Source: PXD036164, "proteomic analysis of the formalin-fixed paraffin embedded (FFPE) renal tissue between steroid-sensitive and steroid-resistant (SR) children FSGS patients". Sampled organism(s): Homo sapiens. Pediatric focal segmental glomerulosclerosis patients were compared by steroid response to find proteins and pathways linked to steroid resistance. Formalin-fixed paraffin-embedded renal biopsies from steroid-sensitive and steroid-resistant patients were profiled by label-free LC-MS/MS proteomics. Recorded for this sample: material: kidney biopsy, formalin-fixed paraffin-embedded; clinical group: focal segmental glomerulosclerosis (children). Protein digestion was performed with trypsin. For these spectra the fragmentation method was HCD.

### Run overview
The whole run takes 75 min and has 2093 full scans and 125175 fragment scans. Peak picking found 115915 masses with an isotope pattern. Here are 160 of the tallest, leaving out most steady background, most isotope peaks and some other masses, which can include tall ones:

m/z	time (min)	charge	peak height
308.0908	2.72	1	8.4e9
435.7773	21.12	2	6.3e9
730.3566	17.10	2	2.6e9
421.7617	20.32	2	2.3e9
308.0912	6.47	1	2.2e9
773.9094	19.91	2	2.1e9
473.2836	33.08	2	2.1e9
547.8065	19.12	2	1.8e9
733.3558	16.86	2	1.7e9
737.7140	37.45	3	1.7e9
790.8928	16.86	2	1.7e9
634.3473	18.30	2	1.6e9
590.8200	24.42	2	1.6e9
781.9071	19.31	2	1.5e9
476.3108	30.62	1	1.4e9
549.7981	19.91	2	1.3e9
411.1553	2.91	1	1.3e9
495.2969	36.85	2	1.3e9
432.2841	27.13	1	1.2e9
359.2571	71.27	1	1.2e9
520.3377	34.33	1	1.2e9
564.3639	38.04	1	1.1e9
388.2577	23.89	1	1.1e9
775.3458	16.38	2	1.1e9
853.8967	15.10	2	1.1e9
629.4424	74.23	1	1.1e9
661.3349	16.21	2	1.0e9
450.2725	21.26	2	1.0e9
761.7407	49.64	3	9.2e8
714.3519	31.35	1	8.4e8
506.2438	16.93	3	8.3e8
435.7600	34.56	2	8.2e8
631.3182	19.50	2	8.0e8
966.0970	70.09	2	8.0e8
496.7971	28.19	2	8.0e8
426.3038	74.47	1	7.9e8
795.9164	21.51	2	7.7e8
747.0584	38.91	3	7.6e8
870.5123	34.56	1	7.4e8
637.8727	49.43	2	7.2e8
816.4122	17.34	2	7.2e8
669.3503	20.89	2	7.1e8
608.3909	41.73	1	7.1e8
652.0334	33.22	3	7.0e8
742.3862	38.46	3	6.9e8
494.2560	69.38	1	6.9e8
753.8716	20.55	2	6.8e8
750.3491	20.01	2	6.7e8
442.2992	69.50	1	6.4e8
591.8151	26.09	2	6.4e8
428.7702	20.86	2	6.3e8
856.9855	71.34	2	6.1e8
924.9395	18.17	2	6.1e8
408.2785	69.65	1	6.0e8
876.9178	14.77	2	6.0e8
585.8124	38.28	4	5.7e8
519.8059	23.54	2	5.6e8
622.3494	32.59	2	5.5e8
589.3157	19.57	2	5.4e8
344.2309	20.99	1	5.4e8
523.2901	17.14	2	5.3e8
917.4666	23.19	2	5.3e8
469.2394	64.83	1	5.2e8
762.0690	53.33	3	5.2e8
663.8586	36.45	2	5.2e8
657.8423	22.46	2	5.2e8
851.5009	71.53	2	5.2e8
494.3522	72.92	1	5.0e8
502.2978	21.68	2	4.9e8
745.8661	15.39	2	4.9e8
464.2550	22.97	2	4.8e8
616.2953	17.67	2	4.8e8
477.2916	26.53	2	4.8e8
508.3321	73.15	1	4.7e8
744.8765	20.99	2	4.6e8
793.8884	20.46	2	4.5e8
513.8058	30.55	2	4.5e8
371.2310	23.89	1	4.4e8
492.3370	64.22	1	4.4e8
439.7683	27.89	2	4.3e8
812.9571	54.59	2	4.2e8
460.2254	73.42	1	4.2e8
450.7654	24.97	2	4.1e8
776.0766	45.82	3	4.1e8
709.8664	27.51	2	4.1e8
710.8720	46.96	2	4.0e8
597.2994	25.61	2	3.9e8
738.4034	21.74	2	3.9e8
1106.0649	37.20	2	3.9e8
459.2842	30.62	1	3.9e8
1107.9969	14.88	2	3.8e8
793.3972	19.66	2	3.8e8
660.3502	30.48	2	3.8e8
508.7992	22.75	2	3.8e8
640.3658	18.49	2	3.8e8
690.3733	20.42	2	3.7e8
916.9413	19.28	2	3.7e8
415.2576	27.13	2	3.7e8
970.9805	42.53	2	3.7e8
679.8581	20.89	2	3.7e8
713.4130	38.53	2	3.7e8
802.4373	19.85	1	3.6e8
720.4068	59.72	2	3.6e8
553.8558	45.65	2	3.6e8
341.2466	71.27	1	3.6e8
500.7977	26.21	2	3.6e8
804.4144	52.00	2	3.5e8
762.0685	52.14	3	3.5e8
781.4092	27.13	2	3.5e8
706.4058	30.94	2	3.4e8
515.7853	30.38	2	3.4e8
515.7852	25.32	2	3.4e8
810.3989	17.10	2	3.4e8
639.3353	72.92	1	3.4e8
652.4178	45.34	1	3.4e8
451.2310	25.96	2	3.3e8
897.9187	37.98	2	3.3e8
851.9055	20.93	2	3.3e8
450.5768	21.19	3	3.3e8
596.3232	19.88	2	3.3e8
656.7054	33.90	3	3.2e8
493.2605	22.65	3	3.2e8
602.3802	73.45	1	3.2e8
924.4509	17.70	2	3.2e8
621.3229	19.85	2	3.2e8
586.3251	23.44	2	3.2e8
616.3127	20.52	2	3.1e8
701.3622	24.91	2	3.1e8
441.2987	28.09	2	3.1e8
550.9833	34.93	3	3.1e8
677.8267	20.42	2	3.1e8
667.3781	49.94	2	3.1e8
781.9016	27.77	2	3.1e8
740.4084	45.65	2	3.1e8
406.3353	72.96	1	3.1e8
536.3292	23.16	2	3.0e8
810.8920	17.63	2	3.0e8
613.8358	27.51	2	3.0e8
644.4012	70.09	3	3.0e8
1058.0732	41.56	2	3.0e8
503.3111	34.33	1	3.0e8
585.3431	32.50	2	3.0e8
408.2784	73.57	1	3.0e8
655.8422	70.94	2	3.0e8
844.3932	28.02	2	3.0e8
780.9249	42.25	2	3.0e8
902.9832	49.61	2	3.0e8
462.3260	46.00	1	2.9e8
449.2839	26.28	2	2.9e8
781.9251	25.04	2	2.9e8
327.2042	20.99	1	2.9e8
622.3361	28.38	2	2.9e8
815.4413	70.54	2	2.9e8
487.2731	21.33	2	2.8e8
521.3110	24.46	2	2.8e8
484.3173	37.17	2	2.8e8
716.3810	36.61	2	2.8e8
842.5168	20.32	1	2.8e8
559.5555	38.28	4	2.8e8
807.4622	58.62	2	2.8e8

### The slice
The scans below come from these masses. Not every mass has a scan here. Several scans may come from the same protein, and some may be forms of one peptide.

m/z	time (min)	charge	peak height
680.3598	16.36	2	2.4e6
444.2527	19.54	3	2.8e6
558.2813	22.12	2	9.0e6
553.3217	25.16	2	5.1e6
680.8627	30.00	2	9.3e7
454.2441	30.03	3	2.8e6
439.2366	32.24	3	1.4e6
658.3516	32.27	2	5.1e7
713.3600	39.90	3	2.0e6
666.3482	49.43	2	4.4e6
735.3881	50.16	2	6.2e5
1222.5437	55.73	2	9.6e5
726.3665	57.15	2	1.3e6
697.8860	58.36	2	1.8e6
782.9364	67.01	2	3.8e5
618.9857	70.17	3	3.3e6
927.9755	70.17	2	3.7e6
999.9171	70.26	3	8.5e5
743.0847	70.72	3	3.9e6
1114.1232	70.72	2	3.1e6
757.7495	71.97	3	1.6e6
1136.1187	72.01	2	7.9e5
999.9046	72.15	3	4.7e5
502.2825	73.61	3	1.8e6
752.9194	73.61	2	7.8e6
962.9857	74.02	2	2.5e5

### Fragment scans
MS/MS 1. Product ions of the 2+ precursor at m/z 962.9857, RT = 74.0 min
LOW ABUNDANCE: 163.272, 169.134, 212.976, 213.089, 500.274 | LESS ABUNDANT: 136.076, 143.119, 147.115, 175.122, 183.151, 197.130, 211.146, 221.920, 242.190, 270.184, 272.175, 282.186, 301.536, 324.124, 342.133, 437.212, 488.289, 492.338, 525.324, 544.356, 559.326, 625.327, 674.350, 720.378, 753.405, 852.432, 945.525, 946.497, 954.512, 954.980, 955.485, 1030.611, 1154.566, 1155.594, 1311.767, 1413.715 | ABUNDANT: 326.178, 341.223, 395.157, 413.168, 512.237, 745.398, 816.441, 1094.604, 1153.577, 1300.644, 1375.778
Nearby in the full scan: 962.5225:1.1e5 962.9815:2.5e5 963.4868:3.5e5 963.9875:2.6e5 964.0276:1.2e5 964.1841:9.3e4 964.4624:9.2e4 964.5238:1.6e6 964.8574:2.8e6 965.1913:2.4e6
Assignments: 175.12 y1 +R; 753.41 y7; 1153.58 y11; 1300.64 y12 +F; 1413.72 y13 +I; 342.13 b3 +[+27.9949]-DPT; 413.17 b4 +A; 512.24 b5 +V; 625.33 b6 +I; 324.12 b3-H2O; 395.16 b4-H2O; 1154.57 b11-H2O; 213.09 a2
Proposed peptide: [+27.9949]-DPTAVIFGEDVAFGGVFR, 40%; alternatively other, 60%
Protein: 2-oxoisovalerate dehydrogenase subunit beta, mitochondrial (BCKDHB, P21953), if the peptide is right

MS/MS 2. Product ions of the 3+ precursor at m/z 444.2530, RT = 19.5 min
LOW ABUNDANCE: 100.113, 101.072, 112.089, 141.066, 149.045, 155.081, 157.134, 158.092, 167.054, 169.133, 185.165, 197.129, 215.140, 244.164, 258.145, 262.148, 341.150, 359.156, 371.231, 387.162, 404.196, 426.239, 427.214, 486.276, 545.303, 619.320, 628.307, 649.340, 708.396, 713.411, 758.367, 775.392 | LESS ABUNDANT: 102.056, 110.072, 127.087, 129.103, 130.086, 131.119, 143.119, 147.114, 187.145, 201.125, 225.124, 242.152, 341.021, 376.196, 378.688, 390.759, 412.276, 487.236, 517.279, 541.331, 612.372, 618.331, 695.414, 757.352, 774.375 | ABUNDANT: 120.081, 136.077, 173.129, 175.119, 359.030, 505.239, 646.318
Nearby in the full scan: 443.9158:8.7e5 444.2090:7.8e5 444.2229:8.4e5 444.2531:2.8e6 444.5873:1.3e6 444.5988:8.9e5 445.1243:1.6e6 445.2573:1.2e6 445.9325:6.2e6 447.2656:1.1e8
Assignments: none made
Proposed peptide: no reliable match

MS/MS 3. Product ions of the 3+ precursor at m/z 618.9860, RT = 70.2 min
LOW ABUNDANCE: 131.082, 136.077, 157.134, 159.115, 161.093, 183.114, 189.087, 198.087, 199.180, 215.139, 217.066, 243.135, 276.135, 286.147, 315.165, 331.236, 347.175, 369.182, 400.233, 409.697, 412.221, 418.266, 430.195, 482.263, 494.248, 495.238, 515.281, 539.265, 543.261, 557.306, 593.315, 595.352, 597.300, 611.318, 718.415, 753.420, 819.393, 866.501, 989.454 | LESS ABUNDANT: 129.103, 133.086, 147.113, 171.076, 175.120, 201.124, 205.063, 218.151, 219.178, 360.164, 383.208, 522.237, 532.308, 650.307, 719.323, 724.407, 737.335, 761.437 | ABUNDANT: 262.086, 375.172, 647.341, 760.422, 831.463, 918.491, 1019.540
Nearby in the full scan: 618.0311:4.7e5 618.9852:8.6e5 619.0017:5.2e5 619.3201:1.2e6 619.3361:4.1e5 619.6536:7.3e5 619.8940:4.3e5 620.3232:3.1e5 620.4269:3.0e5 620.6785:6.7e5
Assignments: 147.11 y1 +K; 218.15 y2 +A; 331.24 y3 +L; 418.27 y4 +S; 532.31 y5 +N; 647.34 y6 +D; 760.42 y7 +L; 831.46 y8 +A; 918.49 y9 +S; 1019.54 y10 +T; 262.09 b2 +M[+15.9949]N; 375.17 b3 +L; 522.24 b4 +F; 650.31 b5 +Q; 737.34 b6 +S; 129.10 y1-H2O; 201.12 y2-NH3; 515.28 y5-NH3; 315.17 y6-H2O++; 198.09 b2-CH4SO; 719.32 b6-H2O; 347.18 a3; 494.25 a4; 161.09 int(TS-CO); 171.08 int(TS-H2O); 189.09 int(TS); 276.14 int(FQ); 430.20 int(LDNS)
Proposed peptide: M[+15.9949]NLFQSVTSALDNSLAK, 99%
Protein: 2-oxoisovalerate dehydrogenase subunit beta, mitochondrial (BCKDHB, P21953)

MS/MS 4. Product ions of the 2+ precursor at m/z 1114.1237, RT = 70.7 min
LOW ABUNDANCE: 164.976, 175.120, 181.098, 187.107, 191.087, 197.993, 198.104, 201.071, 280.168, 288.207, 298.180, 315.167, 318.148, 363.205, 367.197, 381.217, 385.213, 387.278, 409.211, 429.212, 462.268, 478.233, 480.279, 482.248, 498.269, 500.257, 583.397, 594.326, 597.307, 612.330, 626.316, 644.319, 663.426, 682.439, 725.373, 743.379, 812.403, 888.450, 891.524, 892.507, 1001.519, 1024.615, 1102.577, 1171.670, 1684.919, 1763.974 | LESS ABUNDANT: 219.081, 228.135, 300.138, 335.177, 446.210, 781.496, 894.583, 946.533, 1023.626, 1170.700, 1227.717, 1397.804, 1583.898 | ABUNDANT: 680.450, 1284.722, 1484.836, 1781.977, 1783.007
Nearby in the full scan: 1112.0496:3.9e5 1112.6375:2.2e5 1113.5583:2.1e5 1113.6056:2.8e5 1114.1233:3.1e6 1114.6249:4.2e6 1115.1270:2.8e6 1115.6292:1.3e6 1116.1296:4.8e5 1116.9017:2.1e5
Assignments: 175.12 y1 +R; 288.21 y2 +L; 387.28 y3 +V; 583.40 y5 +PV; 680.45 y6 +P; 781.50 y7 +T; 894.58 y8 +I; 1023.63 y9 +E; 1170.70 y10 +F; 1227.72 y11 +G; 1284.72 y12 +G; 1397.80 y13 +L; 1484.84 y14 +S; 1583.90 y15 +V; 891.52 y17++ +PT; 219.08 b2 +MS; 318.15 b3 +V; 446.21 b4 +Q; 644.32 b6 +PT; 743.38 b7 +V; 663.43 y6-NH3; 946.53 y18-H2O++; 201.07 b2-H2O; 300.14 b3-H2O; 725.37 b7-H2O; 812.40 b8-H2O; 191.09 a2; 187.11 int(SV); 228.14 int(VQ); 280.17 int(PTV-H2O); 298.18 int(PTV); 315.17 int(SVQ); 385.21 int(PTVS)
Proposed peptide: MSVQPTVSLGGFEITPPVVLR, 99%
Protein: Nucleophosmin (NPM1, P06748)

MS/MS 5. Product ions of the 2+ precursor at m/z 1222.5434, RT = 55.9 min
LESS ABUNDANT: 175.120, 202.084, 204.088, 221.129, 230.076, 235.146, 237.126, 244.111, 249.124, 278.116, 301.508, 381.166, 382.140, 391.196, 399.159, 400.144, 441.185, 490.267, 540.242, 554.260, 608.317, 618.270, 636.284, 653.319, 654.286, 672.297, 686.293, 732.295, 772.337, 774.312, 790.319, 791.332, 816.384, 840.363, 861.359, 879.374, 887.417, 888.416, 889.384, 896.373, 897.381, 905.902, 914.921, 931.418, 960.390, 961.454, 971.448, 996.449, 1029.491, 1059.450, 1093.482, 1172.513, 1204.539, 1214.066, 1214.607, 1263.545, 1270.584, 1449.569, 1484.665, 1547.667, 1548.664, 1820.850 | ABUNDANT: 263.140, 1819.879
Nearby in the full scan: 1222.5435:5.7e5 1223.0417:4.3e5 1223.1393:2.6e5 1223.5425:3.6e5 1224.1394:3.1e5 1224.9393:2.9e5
Assignments: 237.13 y2 +FA; 540.24 y5 +N[+0.9840]ST; 654.29 y6 +N; 840.36 y7 +W; 897.38 y8 +G; 996.45 y9 +V; 263.14 b2 +VY; 490.27 b4 +IN; 653.32 b5 +Y; 816.38 b6 +Y; 931.42 b7 +D; 1263.55 b10 +M[+15.9949]NA; 1547.67 b13 +ANV; 879.37 y8-H2O; 1093.48 y10-NH3; 1270.58 b11-CH4SO; 235.15 a2; 1548.66 b13 isotope
Proposed peptide: VYINYYDM[+15.9949]NAANVGWNN[+0.9840]STFA, 75%; alternatively VYINYYDM[+15.9949]NAANVGWN[+0.9840]NSTFA, 20%
Protein: Macrophage migration inhibitory factor (MIF, P14174)

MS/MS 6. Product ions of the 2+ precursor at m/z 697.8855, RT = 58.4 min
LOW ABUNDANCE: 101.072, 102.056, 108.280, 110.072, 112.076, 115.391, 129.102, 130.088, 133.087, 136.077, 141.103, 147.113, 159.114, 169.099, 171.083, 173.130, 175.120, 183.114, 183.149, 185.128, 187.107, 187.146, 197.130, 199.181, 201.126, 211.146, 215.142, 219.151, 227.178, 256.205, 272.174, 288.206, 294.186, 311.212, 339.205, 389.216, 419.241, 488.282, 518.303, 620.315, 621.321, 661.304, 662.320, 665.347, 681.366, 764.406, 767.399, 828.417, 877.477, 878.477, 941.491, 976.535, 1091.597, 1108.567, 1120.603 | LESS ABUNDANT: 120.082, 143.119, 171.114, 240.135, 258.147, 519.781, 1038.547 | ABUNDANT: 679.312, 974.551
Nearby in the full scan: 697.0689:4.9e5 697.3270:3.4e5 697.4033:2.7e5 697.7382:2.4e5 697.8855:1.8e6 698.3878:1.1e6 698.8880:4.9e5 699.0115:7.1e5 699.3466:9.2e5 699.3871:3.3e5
Assignments: 175.12 y1 +R; 272.17 y2 +P; 419.24 y3 +F; 518.30 y4 +V; 665.35 y5 +M[+15.9949]; 828.42 y6 +Y; 941.49 y7 +I; 1038.55 y8 +P; 519.78 y8++; 171.11 b2 +GL; 258.15 b3 +S; 976.54 b9; 974.55 y8-CH4SO; 1120.60 y9-NH3; 240.14 b3-H2O; 339.21 b4-H2O; 143.12 a2; 159.11 int(SV-CO); 169.10 int(SV-H2O); 173.13 int(LS-CO); 183.11 int(LS-H2O); 183.15 int(PI-CO); 187.11 int(SV); 197.13 int(VP); 201.13 int(LS); 211.15 int(PI); 620.32 int(PIYM[+15.9949]V); 120.08 Imm-F; 136.08 Imm-Y
Proposed peptide: GLSVPIYM[+15.9949]VFPR, 99%
Protein: Vacuolar protein sorting-associated protein 26C (VPS26C, O14972)

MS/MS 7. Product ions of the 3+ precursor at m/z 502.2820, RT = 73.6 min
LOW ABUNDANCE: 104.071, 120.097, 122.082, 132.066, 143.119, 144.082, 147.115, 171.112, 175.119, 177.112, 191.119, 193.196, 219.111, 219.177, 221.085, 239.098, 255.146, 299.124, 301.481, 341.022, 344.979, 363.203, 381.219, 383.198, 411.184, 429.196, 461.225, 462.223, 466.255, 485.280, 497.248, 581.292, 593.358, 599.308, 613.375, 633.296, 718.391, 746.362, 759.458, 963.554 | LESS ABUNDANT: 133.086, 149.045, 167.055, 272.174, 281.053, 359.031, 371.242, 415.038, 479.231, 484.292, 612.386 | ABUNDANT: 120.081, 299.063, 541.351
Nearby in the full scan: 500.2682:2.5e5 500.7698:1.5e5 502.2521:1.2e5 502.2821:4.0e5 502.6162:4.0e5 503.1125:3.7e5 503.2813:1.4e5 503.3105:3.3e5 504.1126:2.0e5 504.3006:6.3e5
Assignments: 175.12 y1 +R; 272.17 y2 +P; 371.24 y3 +V; 541.35 y5 +GL; 612.39 y6 +A; 759.46 y7 +F; 963.55 y9 +GF; 429.20 b4; 599.31 b6 +LG; 746.36 b7 +F; 255.15 y2-NH3; 411.18 b4-H2O; 581.29 b6-H2O; 120.08 Imm-F
Proposed peptide: EEGILGFFAGLVPR, 99%
Protein: Mitochondrial carrier homolog 2 (MTCH2, Q9Y6C9)

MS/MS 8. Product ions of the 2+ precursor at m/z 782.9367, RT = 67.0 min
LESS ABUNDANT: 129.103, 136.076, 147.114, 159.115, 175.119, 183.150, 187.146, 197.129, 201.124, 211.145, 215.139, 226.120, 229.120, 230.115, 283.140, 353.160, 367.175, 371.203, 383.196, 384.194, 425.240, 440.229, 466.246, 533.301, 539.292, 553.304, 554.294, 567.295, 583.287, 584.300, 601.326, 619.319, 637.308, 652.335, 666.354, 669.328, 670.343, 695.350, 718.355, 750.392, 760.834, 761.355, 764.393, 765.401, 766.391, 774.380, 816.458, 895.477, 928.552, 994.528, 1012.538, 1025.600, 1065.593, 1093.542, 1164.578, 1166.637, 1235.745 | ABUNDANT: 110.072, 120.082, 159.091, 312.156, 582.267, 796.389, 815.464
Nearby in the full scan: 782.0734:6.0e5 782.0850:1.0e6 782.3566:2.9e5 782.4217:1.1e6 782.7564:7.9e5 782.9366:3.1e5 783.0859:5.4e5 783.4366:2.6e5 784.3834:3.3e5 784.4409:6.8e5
Assignments: 175.12 y1 +R; 601.33 y5; 815.46 y7 +TI; 928.55 y8 +I; 1065.59 y9 +H; 533.30 y9++; 1166.64 y10 +T; 637.31 b5; 750.39 b6 +I; 584.30 y5-NH3; 371.20 a3; 110.07 Imm-H; 159.09 Imm-W
Proposed peptide: [+27.9949]-IAWTHITIPESLR, 65%; alternatively other, 35%
Protein: Toll-interacting protein (TOLLIP, Q9H0E2), if the peptide is right

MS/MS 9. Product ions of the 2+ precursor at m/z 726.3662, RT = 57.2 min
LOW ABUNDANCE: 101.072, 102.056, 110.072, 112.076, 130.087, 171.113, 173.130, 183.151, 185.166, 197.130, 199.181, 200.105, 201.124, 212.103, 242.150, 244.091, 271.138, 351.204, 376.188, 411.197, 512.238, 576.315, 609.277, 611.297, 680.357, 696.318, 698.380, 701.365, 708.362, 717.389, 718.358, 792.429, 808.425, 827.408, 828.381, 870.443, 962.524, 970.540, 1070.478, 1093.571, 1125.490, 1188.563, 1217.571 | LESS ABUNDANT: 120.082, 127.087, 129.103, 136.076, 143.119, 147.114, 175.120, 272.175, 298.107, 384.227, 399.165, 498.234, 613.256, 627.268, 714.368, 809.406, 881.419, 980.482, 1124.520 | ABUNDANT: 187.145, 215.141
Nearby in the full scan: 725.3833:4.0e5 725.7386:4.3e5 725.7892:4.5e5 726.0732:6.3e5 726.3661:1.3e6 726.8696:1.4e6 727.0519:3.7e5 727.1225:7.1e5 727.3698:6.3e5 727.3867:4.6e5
Assignments: 147.11 y1 +K; 298.11 y2 +C[+47.9847]; 411.20 y3 +I; 512.24 y4 +T; 627.27 y5 +D; 1124.52 y9; 215.14 b2 +TI; 129.10 y1-H2O; 130.09 y1-NH3; 197.13 b2-H2O; 708.36 b6-H2O; 187.15 a2; 399.17 int(PWD); 498.23 int(PWDV)
Proposed peptide: TIIPWDVDTIC[+47.9847]K, 90%
Protein: 2-oxoisovalerate dehydrogenase subunit beta, mitochondrial (BCKDHB, P21953)

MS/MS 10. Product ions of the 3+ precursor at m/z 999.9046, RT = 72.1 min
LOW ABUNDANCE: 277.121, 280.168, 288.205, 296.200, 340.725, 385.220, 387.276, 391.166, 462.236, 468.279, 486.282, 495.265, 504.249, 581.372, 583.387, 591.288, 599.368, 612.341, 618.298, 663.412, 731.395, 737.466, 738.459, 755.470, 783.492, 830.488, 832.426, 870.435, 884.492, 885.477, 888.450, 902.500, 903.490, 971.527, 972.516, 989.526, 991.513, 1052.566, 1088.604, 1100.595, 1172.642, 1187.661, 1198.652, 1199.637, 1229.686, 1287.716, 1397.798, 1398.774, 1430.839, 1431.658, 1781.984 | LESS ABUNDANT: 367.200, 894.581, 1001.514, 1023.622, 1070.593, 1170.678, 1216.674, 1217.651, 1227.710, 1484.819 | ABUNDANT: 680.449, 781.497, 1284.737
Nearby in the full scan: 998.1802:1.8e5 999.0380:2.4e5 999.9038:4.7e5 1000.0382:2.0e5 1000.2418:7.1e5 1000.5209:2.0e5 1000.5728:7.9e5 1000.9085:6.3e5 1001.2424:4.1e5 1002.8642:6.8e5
Against scan 4, the neutral mass is about 770.46 Da heavier. The peaks in common include scan 4's y7, y8, y9, y10, y11, y12, y13 and y14. Shifted by that mass: scan 4's b2 to 989.53 (b9 here), b3 to 1088.60 (b10 here), b4 to 1216.67 (b11 here).
Assignments: 288.21 y2 +LR; 387.28 y3 +V; 583.39 y5 +PV; 680.45 y6 +P; 340.73 y6++; 781.50 y7 +T; 894.58 y8 +I; 1023.62 y9 +E; 1170.68 y10 +F; 1227.71 y11 +G; 1284.74 y12 +G; 1397.80 y13 +L; 1484.82 y14 +S; 1781.98 y17 +PTV; 599.37 b6; 755.47 b7 +K[+27.9949]; 902.50 b8 +M[+15.9949]; 989.53 b9 +S; 495.27 b9++; 1088.60 b10 +V; 1216.67 b11 +Q; 1052.57 b20++; 663.41 y6-NH3; 296.20 b3-H2O; 468.28 b5-H2O; 581.37 b6-H2O; 737.47 b7-H2O; 884.49 b8-H2O; 885.48 b8-NH3; 971.53 b9-H2O; 972.52 b9-NH3; 1070.59 b10-H2O; 1198.65 b11-H2O; 1199.64 b11-NH3; 1100.60 b21-NH3++; 277.12 int(FE); 391.17 int(K[+27.9949]M[+15.9949]S); 504.25 int(LK[+27.9949]M[+15.9949]S)
Proposed peptide: VTLATLK[+27.9949]M[+15.9949]SVQPTVSLGGFEITPPVVLR, 90%
Protein: Nucleophosmin (NPM1, P06748)

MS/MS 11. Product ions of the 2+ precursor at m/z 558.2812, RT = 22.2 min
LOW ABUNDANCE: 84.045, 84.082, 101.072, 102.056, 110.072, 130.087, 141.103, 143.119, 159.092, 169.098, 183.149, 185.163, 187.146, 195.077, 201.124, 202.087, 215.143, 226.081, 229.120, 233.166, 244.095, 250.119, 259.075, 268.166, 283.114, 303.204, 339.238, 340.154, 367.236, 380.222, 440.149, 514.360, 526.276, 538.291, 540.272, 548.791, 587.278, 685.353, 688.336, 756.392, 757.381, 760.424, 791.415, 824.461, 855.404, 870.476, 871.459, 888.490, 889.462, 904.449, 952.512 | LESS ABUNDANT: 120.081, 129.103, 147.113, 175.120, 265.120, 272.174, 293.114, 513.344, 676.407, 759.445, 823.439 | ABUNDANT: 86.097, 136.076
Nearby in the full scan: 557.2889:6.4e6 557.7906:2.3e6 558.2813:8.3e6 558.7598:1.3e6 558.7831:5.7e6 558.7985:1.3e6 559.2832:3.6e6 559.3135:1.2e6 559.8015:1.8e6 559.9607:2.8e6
Assignments: 147.11 y1 +K; 303.20 y3 +GV; 513.34 y5 +PL; 676.41 y6 +Y; 823.44 y7 +M[+15.9949]; 293.11 b2 +YE; 440.15 b3 +M[+15.9949]; 129.10 y1-H2O; 130.09 y1-NH3; 759.45 y7-CH4SO; 888.49 y8-CH4SO; 265.12 a2; 526.28 p-CH4SO++; 268.17 int(PLG); 367.24 int(PLGV); 84.05 Imm-E-H2O; 84.08 Imm-K-NH3; 86.10 Imm-L/I; 102.06 Imm-E; 136.08 Imm-Y
Proposed peptide: YEM[+15.9949]YPLGVK, 99%
Protein: D-beta-hydroxybutyrate dehydrogenase, mitochondrial (BDH1, Q02338)

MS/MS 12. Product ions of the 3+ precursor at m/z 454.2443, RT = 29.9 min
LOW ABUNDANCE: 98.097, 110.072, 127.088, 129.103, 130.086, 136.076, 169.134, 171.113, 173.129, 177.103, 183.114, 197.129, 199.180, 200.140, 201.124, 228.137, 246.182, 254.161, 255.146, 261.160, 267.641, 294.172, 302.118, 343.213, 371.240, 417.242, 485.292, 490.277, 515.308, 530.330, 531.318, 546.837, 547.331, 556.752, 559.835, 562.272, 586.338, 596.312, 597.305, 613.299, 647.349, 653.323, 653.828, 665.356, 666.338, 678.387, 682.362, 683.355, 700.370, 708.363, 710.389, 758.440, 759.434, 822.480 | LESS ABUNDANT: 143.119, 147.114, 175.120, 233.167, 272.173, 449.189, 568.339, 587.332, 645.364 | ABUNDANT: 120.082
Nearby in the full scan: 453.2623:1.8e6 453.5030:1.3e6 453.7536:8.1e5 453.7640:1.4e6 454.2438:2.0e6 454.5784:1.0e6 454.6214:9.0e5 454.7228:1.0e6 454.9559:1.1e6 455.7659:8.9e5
Assignments: 175.12 y1 +R; 272.17 y2 +P; 371.24 y3 +V; 485.29 y4 +N; 586.34 y5 +T; 700.37 y6 +N; 302.12 b2 +[+57.0215]-PM[+15.9949]; 449.19 b3 +F; 562.27 b4 +I; 254.16 y2-H2O; 255.15 y2-NH3; 682.36 y6-H2O; 683.36 y6-NH3; 127.09 a1; 120.08 Imm-F
Proposed peptide: [+57.0215]-PM[+15.9949]FIVNTNVPR, 65%; alternatively [+57.0215]-P[+15.9949]MFIVNTNVPR, 25%
Protein: Macrophage migration inhibitory factor (MIF, P14174)

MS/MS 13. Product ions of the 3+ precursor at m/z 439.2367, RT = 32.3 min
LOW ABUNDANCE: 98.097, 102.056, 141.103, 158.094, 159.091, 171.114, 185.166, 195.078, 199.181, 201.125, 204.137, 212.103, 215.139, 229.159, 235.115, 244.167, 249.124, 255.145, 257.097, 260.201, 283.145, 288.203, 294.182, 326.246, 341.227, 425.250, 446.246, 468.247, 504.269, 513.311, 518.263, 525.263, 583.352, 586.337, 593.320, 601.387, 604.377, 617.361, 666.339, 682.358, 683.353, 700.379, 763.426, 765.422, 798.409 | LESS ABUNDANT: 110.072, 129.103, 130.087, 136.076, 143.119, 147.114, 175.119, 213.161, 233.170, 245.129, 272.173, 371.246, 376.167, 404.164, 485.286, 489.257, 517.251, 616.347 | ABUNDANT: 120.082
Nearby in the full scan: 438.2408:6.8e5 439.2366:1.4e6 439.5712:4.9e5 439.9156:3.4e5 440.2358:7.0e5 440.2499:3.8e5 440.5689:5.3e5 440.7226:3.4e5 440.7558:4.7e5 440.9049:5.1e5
Assignments: 175.12 y1 +R; 272.17 y2 +P; 371.25 y3 +V; 485.29 y4 +N; 586.34 y5 +T; 700.38 y6 +N; 257.10 b2 +[+27.9949]-PM; 404.16 b3 +F; 517.25 b4 +I; 158.09 y1-NH3; 255.15 y2-NH3; 682.36 y6-H2O; 683.35 y6-NH3; 376.17 a3; 489.26 a4; 185.17 int(IV-CO); 213.16 int(IV); 120.08 Imm-F
Proposed peptide: [+27.9949]-PMFIVNTNVPR, 90%
Protein: Macrophage migration inhibitory factor (MIF, P14174)

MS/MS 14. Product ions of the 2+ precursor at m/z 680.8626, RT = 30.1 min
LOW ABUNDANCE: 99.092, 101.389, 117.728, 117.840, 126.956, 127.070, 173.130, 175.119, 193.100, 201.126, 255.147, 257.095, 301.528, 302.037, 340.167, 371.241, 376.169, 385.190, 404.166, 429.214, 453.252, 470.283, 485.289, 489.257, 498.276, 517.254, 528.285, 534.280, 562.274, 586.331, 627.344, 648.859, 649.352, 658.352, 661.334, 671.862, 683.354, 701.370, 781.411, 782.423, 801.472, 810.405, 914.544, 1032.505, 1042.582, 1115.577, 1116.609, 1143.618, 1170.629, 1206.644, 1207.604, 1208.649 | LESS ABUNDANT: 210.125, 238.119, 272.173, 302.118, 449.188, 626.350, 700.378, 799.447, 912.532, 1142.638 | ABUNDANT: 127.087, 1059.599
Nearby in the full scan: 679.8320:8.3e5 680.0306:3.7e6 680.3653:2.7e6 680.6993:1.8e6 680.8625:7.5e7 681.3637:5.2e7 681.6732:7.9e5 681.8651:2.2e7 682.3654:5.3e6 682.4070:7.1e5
Relative to scan 13, this peptide measures about 45.02 Da heavier. Shared peaks include that scan's y1, y2, y3, y4, y5 and y6. Shifted by that mass: scan 13's b2 to 302.12, b3 to 449.19, b4 to 562.27.
Assignments: 175.12 y1 +R; 272.17 y2 +P; 371.24 y3 +V; 485.29 y4 +N; 586.33 y5 +T; 700.38 y6 +N; 799.45 y7 +V; 912.53 y8 +I; 1059.60 y9 +F; 1206.64 y10 +M[+15.9949]; 302.12 b2 +[+57.0215]-PM[+15.9949]; 449.19 b3 +F; 562.27 b4 +I; 661.33 b5 +V; 255.15 y2-NH3; 683.35 y6-NH3; 782.42 y7-NH3; 1042.58 y9-NH3; 1142.64 y10-CH4SO; 238.12 b2-CH4SO; 385.19 b3-CH4SO; 498.28 b4-CH4SO; 127.09 a1; 534.28 a4; 648.86 p-CH4SO++; 671.86 p-H2O++; 429.21 int(VNTN)
Proposed peptide: [+57.0215]-PM[+15.9949]FIVNTNVPR, 80%; alternatively other, 20%
Protein: Macrophage migration inhibitory factor (MIF, P14174), if the peptide is right

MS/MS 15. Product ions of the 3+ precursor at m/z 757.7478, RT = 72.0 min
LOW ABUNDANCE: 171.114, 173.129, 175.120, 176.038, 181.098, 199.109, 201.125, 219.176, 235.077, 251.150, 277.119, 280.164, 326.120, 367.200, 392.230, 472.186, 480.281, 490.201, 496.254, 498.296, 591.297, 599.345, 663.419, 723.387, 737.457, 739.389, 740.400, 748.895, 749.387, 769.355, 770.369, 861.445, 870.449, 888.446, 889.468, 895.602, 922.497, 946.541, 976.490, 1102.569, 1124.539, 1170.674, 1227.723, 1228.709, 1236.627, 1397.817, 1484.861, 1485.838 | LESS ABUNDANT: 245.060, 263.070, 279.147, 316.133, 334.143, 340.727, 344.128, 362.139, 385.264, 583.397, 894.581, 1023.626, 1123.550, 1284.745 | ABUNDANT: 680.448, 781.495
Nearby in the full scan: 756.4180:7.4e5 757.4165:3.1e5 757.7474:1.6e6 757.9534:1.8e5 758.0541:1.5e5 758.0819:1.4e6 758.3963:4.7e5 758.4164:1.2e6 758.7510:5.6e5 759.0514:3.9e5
Compared with scan 10, this peptide measures about 726.47 Da lighter. Recurring here: scan 10's y6, y6++, y7, y8, y9, y11, y12 and y13. Moved by the same mass: that scan's b10 to 362.14 (b3 here), b11 to 490.20 (b4 here).
Assignments: 175.12 y1 +R; 583.40 y5; 680.45 y6 +P; 340.73 y6++; 781.50 y7 +T; 894.58 y8 +I; 1023.63 y9 +E; 1227.72 y11 +GF; 1284.75 y12 +G; 1397.82 y13 +L; 1484.86 y14 +S; 176.04 b1 +[+27.9949]-M[+15.9949]; 263.07 b2 +S; 362.14 b3 +V; 490.20 b4 +Q; 663.42 y6-NH3; 946.54 y18-H2O++; 245.06 b2-H2O; 344.13 b3-H2O; 472.19 b4-H2O; 769.36 b7-H2O; 235.08 a2; 334.14 a3; 171.11 int(LG); 173.13 int(TV-CO); 181.10 int(PT-H2O); 199.11 int(PT); 201.13 int(TV); 277.12 int(FE); 498.30 int(PTVSL)
Proposed peptide: [+27.9949]-M[+15.9949]SVQPTVSLGGFEITPPVVLR, 90%
Protein: Nucleophosmin (NPM1, P06748)

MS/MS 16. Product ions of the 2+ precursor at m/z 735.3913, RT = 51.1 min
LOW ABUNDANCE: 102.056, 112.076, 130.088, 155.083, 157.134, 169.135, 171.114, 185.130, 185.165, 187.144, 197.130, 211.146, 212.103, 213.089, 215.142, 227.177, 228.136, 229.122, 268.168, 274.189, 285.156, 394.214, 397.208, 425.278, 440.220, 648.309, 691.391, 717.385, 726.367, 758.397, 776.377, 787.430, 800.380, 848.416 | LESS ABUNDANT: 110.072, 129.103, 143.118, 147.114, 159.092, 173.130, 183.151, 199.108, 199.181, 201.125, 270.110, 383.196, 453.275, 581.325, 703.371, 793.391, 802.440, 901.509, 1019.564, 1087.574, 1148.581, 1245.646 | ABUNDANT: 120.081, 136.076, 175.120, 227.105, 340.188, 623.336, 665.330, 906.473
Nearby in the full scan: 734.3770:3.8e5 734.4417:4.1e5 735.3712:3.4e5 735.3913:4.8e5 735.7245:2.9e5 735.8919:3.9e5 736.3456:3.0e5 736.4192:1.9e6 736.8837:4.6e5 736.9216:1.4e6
Assignments: 175.12 y1 +R; 703.37 y6; 802.44 y7 +V; 901.51 y8 +V; 1087.57 y10 +GE; 270.11 b3 +[+27.9949]-GSP; 383.20 b4 +L; 440.22 b5 +G; 726.37 p-H2O++; 102.06 Imm-E
Proposed peptide: [+27.9949]-GSPLGEVVEQGITR, 40%; alternatively other, 60%
Protein: Small ribosomal subunit protein mS29 (DAP3, P51398), if the peptide is right

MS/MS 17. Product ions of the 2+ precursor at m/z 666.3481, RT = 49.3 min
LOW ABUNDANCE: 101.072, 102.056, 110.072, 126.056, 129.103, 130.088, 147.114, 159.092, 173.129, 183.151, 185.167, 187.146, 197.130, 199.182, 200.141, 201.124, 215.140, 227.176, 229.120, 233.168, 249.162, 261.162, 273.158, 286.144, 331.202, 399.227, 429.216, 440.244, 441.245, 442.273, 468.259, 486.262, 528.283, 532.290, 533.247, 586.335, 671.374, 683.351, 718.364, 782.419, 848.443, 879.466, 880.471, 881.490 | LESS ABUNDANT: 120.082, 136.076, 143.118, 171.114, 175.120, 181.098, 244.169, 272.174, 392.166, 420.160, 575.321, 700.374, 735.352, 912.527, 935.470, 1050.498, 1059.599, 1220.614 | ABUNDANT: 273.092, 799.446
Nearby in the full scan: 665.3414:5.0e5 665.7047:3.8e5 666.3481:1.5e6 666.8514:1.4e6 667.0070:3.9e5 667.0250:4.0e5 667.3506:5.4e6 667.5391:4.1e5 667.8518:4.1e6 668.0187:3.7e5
Relative to scan 13, this peptide measures about 15.99 Da heavier. Shared peaks include scan 13's y1, y2, y5 and y6. Moved by the same mass: that scan's b2 to 273.09, b3 to 420.16, b4 to 533.25.
Assignments: 175.12 y1 +R; 272.17 y2 +P; 586.34 y5 +TNV; 700.37 y6 +N; 799.45 y7 +V; 912.53 y8 +I; 1059.60 y9 +F; 126.06 b1 +[+27.9949]-P; 273.09 b2 +M[+15.9949]; 420.16 b3 +F; 533.25 b4 +I; 468.26 y4-NH3; 683.35 y6-NH3; 782.42 y7-NH3; 392.17 a3; 197.13 int(VP); 233.17 int(FI-CO); 261.16 int(FI); 120.08 Imm-F
Proposed peptide: [+27.9949]-PM[+15.9949]FIVNTNVPR, 60%; alternatively [+27.9949]-P[+15.9949]MFIVNTNVPR, 25%
Protein: Macrophage migration inhibitory factor (MIF, P14174)

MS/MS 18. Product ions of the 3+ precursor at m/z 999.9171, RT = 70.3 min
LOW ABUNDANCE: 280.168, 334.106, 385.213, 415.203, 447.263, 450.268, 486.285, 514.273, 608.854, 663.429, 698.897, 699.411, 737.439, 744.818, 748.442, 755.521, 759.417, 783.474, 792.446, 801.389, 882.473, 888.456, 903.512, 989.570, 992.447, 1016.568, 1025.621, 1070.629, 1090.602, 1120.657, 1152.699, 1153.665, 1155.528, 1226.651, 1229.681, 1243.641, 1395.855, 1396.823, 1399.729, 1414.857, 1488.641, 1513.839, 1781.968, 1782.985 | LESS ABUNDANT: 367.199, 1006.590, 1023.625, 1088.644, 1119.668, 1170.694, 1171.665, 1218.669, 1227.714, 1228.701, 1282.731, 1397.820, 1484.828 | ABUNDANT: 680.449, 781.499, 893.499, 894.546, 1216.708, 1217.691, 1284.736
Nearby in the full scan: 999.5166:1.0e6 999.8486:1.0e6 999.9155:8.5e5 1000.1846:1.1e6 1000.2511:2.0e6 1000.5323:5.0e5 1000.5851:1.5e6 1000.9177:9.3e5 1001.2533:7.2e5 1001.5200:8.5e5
Assignments: 680.45 y6; 781.50 y7 +T; 1023.63 y9 +EI; 1170.69 y10 +F; 1227.71 y11 +G; 1284.74 y12 +G; 1397.82 y13 +L; 699.41 y13++; 989.57 b9; 1088.64 b10 +V; 1216.71 b11 +Q; 608.85 b11++; 663.43 y6-NH3; 1006.59 y9-NH3; 1152.70 y10-H2O; 1153.67 y10-NH3; 1070.63 b10-H2O; 698.90 b13-H2O++; 748.44 b14-H2O++
Proposed peptide: VTLATLK[+28.0313]M[+15.9949]SVQPTVSLGGFEITPPVVLR, 35%; alternatively other, 65%
Protein: Nucleophosmin (NPM1, P06748), if the peptide is right

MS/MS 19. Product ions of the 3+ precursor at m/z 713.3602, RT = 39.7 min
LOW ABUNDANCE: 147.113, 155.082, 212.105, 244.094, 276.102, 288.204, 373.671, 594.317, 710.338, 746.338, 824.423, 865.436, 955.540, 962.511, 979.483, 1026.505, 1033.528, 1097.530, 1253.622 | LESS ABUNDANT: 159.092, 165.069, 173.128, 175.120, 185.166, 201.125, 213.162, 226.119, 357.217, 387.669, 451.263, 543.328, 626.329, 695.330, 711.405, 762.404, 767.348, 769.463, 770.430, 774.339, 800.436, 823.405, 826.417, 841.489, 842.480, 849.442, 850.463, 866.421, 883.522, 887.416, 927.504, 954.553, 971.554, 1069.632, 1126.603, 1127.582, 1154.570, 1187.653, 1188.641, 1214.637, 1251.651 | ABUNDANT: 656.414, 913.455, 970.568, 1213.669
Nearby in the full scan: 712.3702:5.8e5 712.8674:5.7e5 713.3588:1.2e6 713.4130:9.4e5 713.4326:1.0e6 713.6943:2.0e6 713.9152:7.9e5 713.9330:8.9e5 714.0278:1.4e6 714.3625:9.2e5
Assignments: 175.12 y1 +R; 288.20 y2 +I; 451.26 y3 +Y; 826.42 y6 +DM[+15.9949]I; 913.46 y7 +S; 1251.65 y11; 626.33 y11++; 774.34 b6; 387.67 b6++; 887.42 b7 +L; 1187.65 y11-CH4SO; 746.34 a6
Proposed peptide: MQIM[+31.9898]THLPGAISDM[+15.9949]IYIR, 25%; alternatively M[+31.9898]QIMTHLPGAISDM[+15.9949]IYIR, 15%; alternatively other, 60%
Protein: D-beta-hydroxybutyrate dehydrogenase, mitochondrial (BDH1, Q02338), if the peptide is right

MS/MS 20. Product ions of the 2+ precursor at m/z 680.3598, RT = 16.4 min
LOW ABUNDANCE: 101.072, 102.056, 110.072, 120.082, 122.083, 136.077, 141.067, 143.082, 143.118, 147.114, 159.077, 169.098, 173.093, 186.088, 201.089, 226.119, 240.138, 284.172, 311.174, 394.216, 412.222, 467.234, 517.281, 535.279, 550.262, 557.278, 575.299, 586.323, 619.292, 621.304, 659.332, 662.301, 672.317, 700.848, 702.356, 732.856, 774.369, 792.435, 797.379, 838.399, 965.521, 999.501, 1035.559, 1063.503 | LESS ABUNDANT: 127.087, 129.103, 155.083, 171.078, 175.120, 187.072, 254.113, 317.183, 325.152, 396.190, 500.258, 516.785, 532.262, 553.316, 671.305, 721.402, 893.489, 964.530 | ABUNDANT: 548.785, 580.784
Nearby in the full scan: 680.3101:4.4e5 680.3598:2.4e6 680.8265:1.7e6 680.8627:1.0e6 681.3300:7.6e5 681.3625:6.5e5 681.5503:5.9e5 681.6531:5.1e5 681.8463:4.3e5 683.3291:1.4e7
Assignments: 147.11 y1 +K; 284.17 y2 +H; 553.32 y5 +PTA; 721.40 y7 +PA; 792.44 y8 +A; 893.49 y9 +T; 964.53 y10 +A; 1035.56 y11 +A; 254.11 b3 +[+27.9949]-GAP; 325.15 b4 +A; 396.19 b5 +A; 129.10 y1-H2O; 550.26 b7-H2O; 621.30 b8-H2O; 226.12 a3; 311.17 int(APAA); 412.22 int(PAAAT); 575.30 int(PAPTAH); 110.07 Imm-H
Proposed peptide: [+27.9949]-GAPAAATAPAPTAHK, 85%; alternatively other, 15%
Protein: Histone H1.10 (H1-10, Q92522)

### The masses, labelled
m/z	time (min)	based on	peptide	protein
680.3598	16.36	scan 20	[+27.9949]-GAPAAATAPAPTAHK	H1-10
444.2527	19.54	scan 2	no label	-
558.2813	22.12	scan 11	YEM[+15.9949]YPLGVK	BDH1
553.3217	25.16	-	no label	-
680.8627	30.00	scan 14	[+57.0215]-PM[+15.9949]FIVNTNVPR (uncertain)	MIF, if the peptide is right
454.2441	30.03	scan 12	[+57.0215]-PM[+15.9949]FIVNTNVPR (site uncertain)	MIF
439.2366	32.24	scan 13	[+27.9949]-PMFIVNTNVPR	MIF
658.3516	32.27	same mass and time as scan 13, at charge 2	[+27.9949]-PMFIVNTNVPR	MIF
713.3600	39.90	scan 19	MQIM[+31.9898]THLPGAISDM[+15.9949]IYIR (only a guess)	BDH1, if the peptide is right
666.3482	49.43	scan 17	[+27.9949]-PM[+15.9949]FIVNTNVPR (site uncertain)	MIF
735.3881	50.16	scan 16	[+27.9949]-GSPLGEVVEQGITR (only a guess)	DAP3, if the peptide is right
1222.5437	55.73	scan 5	VYINYYDM[+15.9949]NAANVGWNN[+0.9840]STFA (site uncertain)	MIF
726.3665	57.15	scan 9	TIIPWDVDTIC[+47.9847]K	BCKDHB
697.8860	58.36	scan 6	GLSVPIYM[+15.9949]VFPR	VPS26C
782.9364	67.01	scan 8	[+27.9949]-IAWTHITIPESLR (uncertain)	TOLLIP, if the peptide is right
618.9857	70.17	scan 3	M[+15.9949]NLFQSVTSALDNSLAK	BCKDHB
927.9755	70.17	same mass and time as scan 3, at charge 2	M[+15.9949]NLFQSVTSALDNSLAK	BCKDHB
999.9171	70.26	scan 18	VTLATLK[+28.0313]M[+15.9949]SVQPTVSLGGFEITPPVVLR (only a guess)	NPM1, if the peptide is right
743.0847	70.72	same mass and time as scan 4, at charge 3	MSVQPTVSLGGFEITPPVVLR	NPM1
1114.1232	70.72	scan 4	MSVQPTVSLGGFEITPPVVLR	NPM1
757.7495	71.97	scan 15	[+27.9949]-M[+15.9949]SVQPTVSLGGFEITPPVVLR	NPM1
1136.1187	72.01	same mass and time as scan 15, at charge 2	[+27.9949]-M[+15.9949]SVQPTVSLGGFEITPPVVLR	NPM1
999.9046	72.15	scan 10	VTLATLK[+27.9949]M[+15.9949]SVQPTVSLGGFEITPPVVLR	NPM1
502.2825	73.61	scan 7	EEGILGFFAGLVPR	MTCH2
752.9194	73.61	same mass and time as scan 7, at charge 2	EEGILGFFAGLVPR	MTCH2
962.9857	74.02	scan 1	[+27.9949]-DPTAVIFGEDVAFGGVFR (only a guess)	BCKDHB, if the peptide is right

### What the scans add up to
- Scans 3 and 9: 2 peptides of 2-oxoisovalerate dehydrogenase subunit beta, mitochondrial (BCKDHB, P21953). These scans cover residues 71-87 and 306-317 of its 392 residues. Scan 1 may belong here too.
- Scans 4, 10 and 15: 2 peptides of Nucleophosmin (NPM1, P06748). These scans cover residues 74-101 of its 294 residues. Scan 18 may belong here too.
- Scans 5, 12, 13 and 17: 2 peptides of Macrophage migration inhibitory factor (MIF, P14174). These scans cover residues 2-12 and 95-115 of its 115 residues. Scan 14 may belong here too.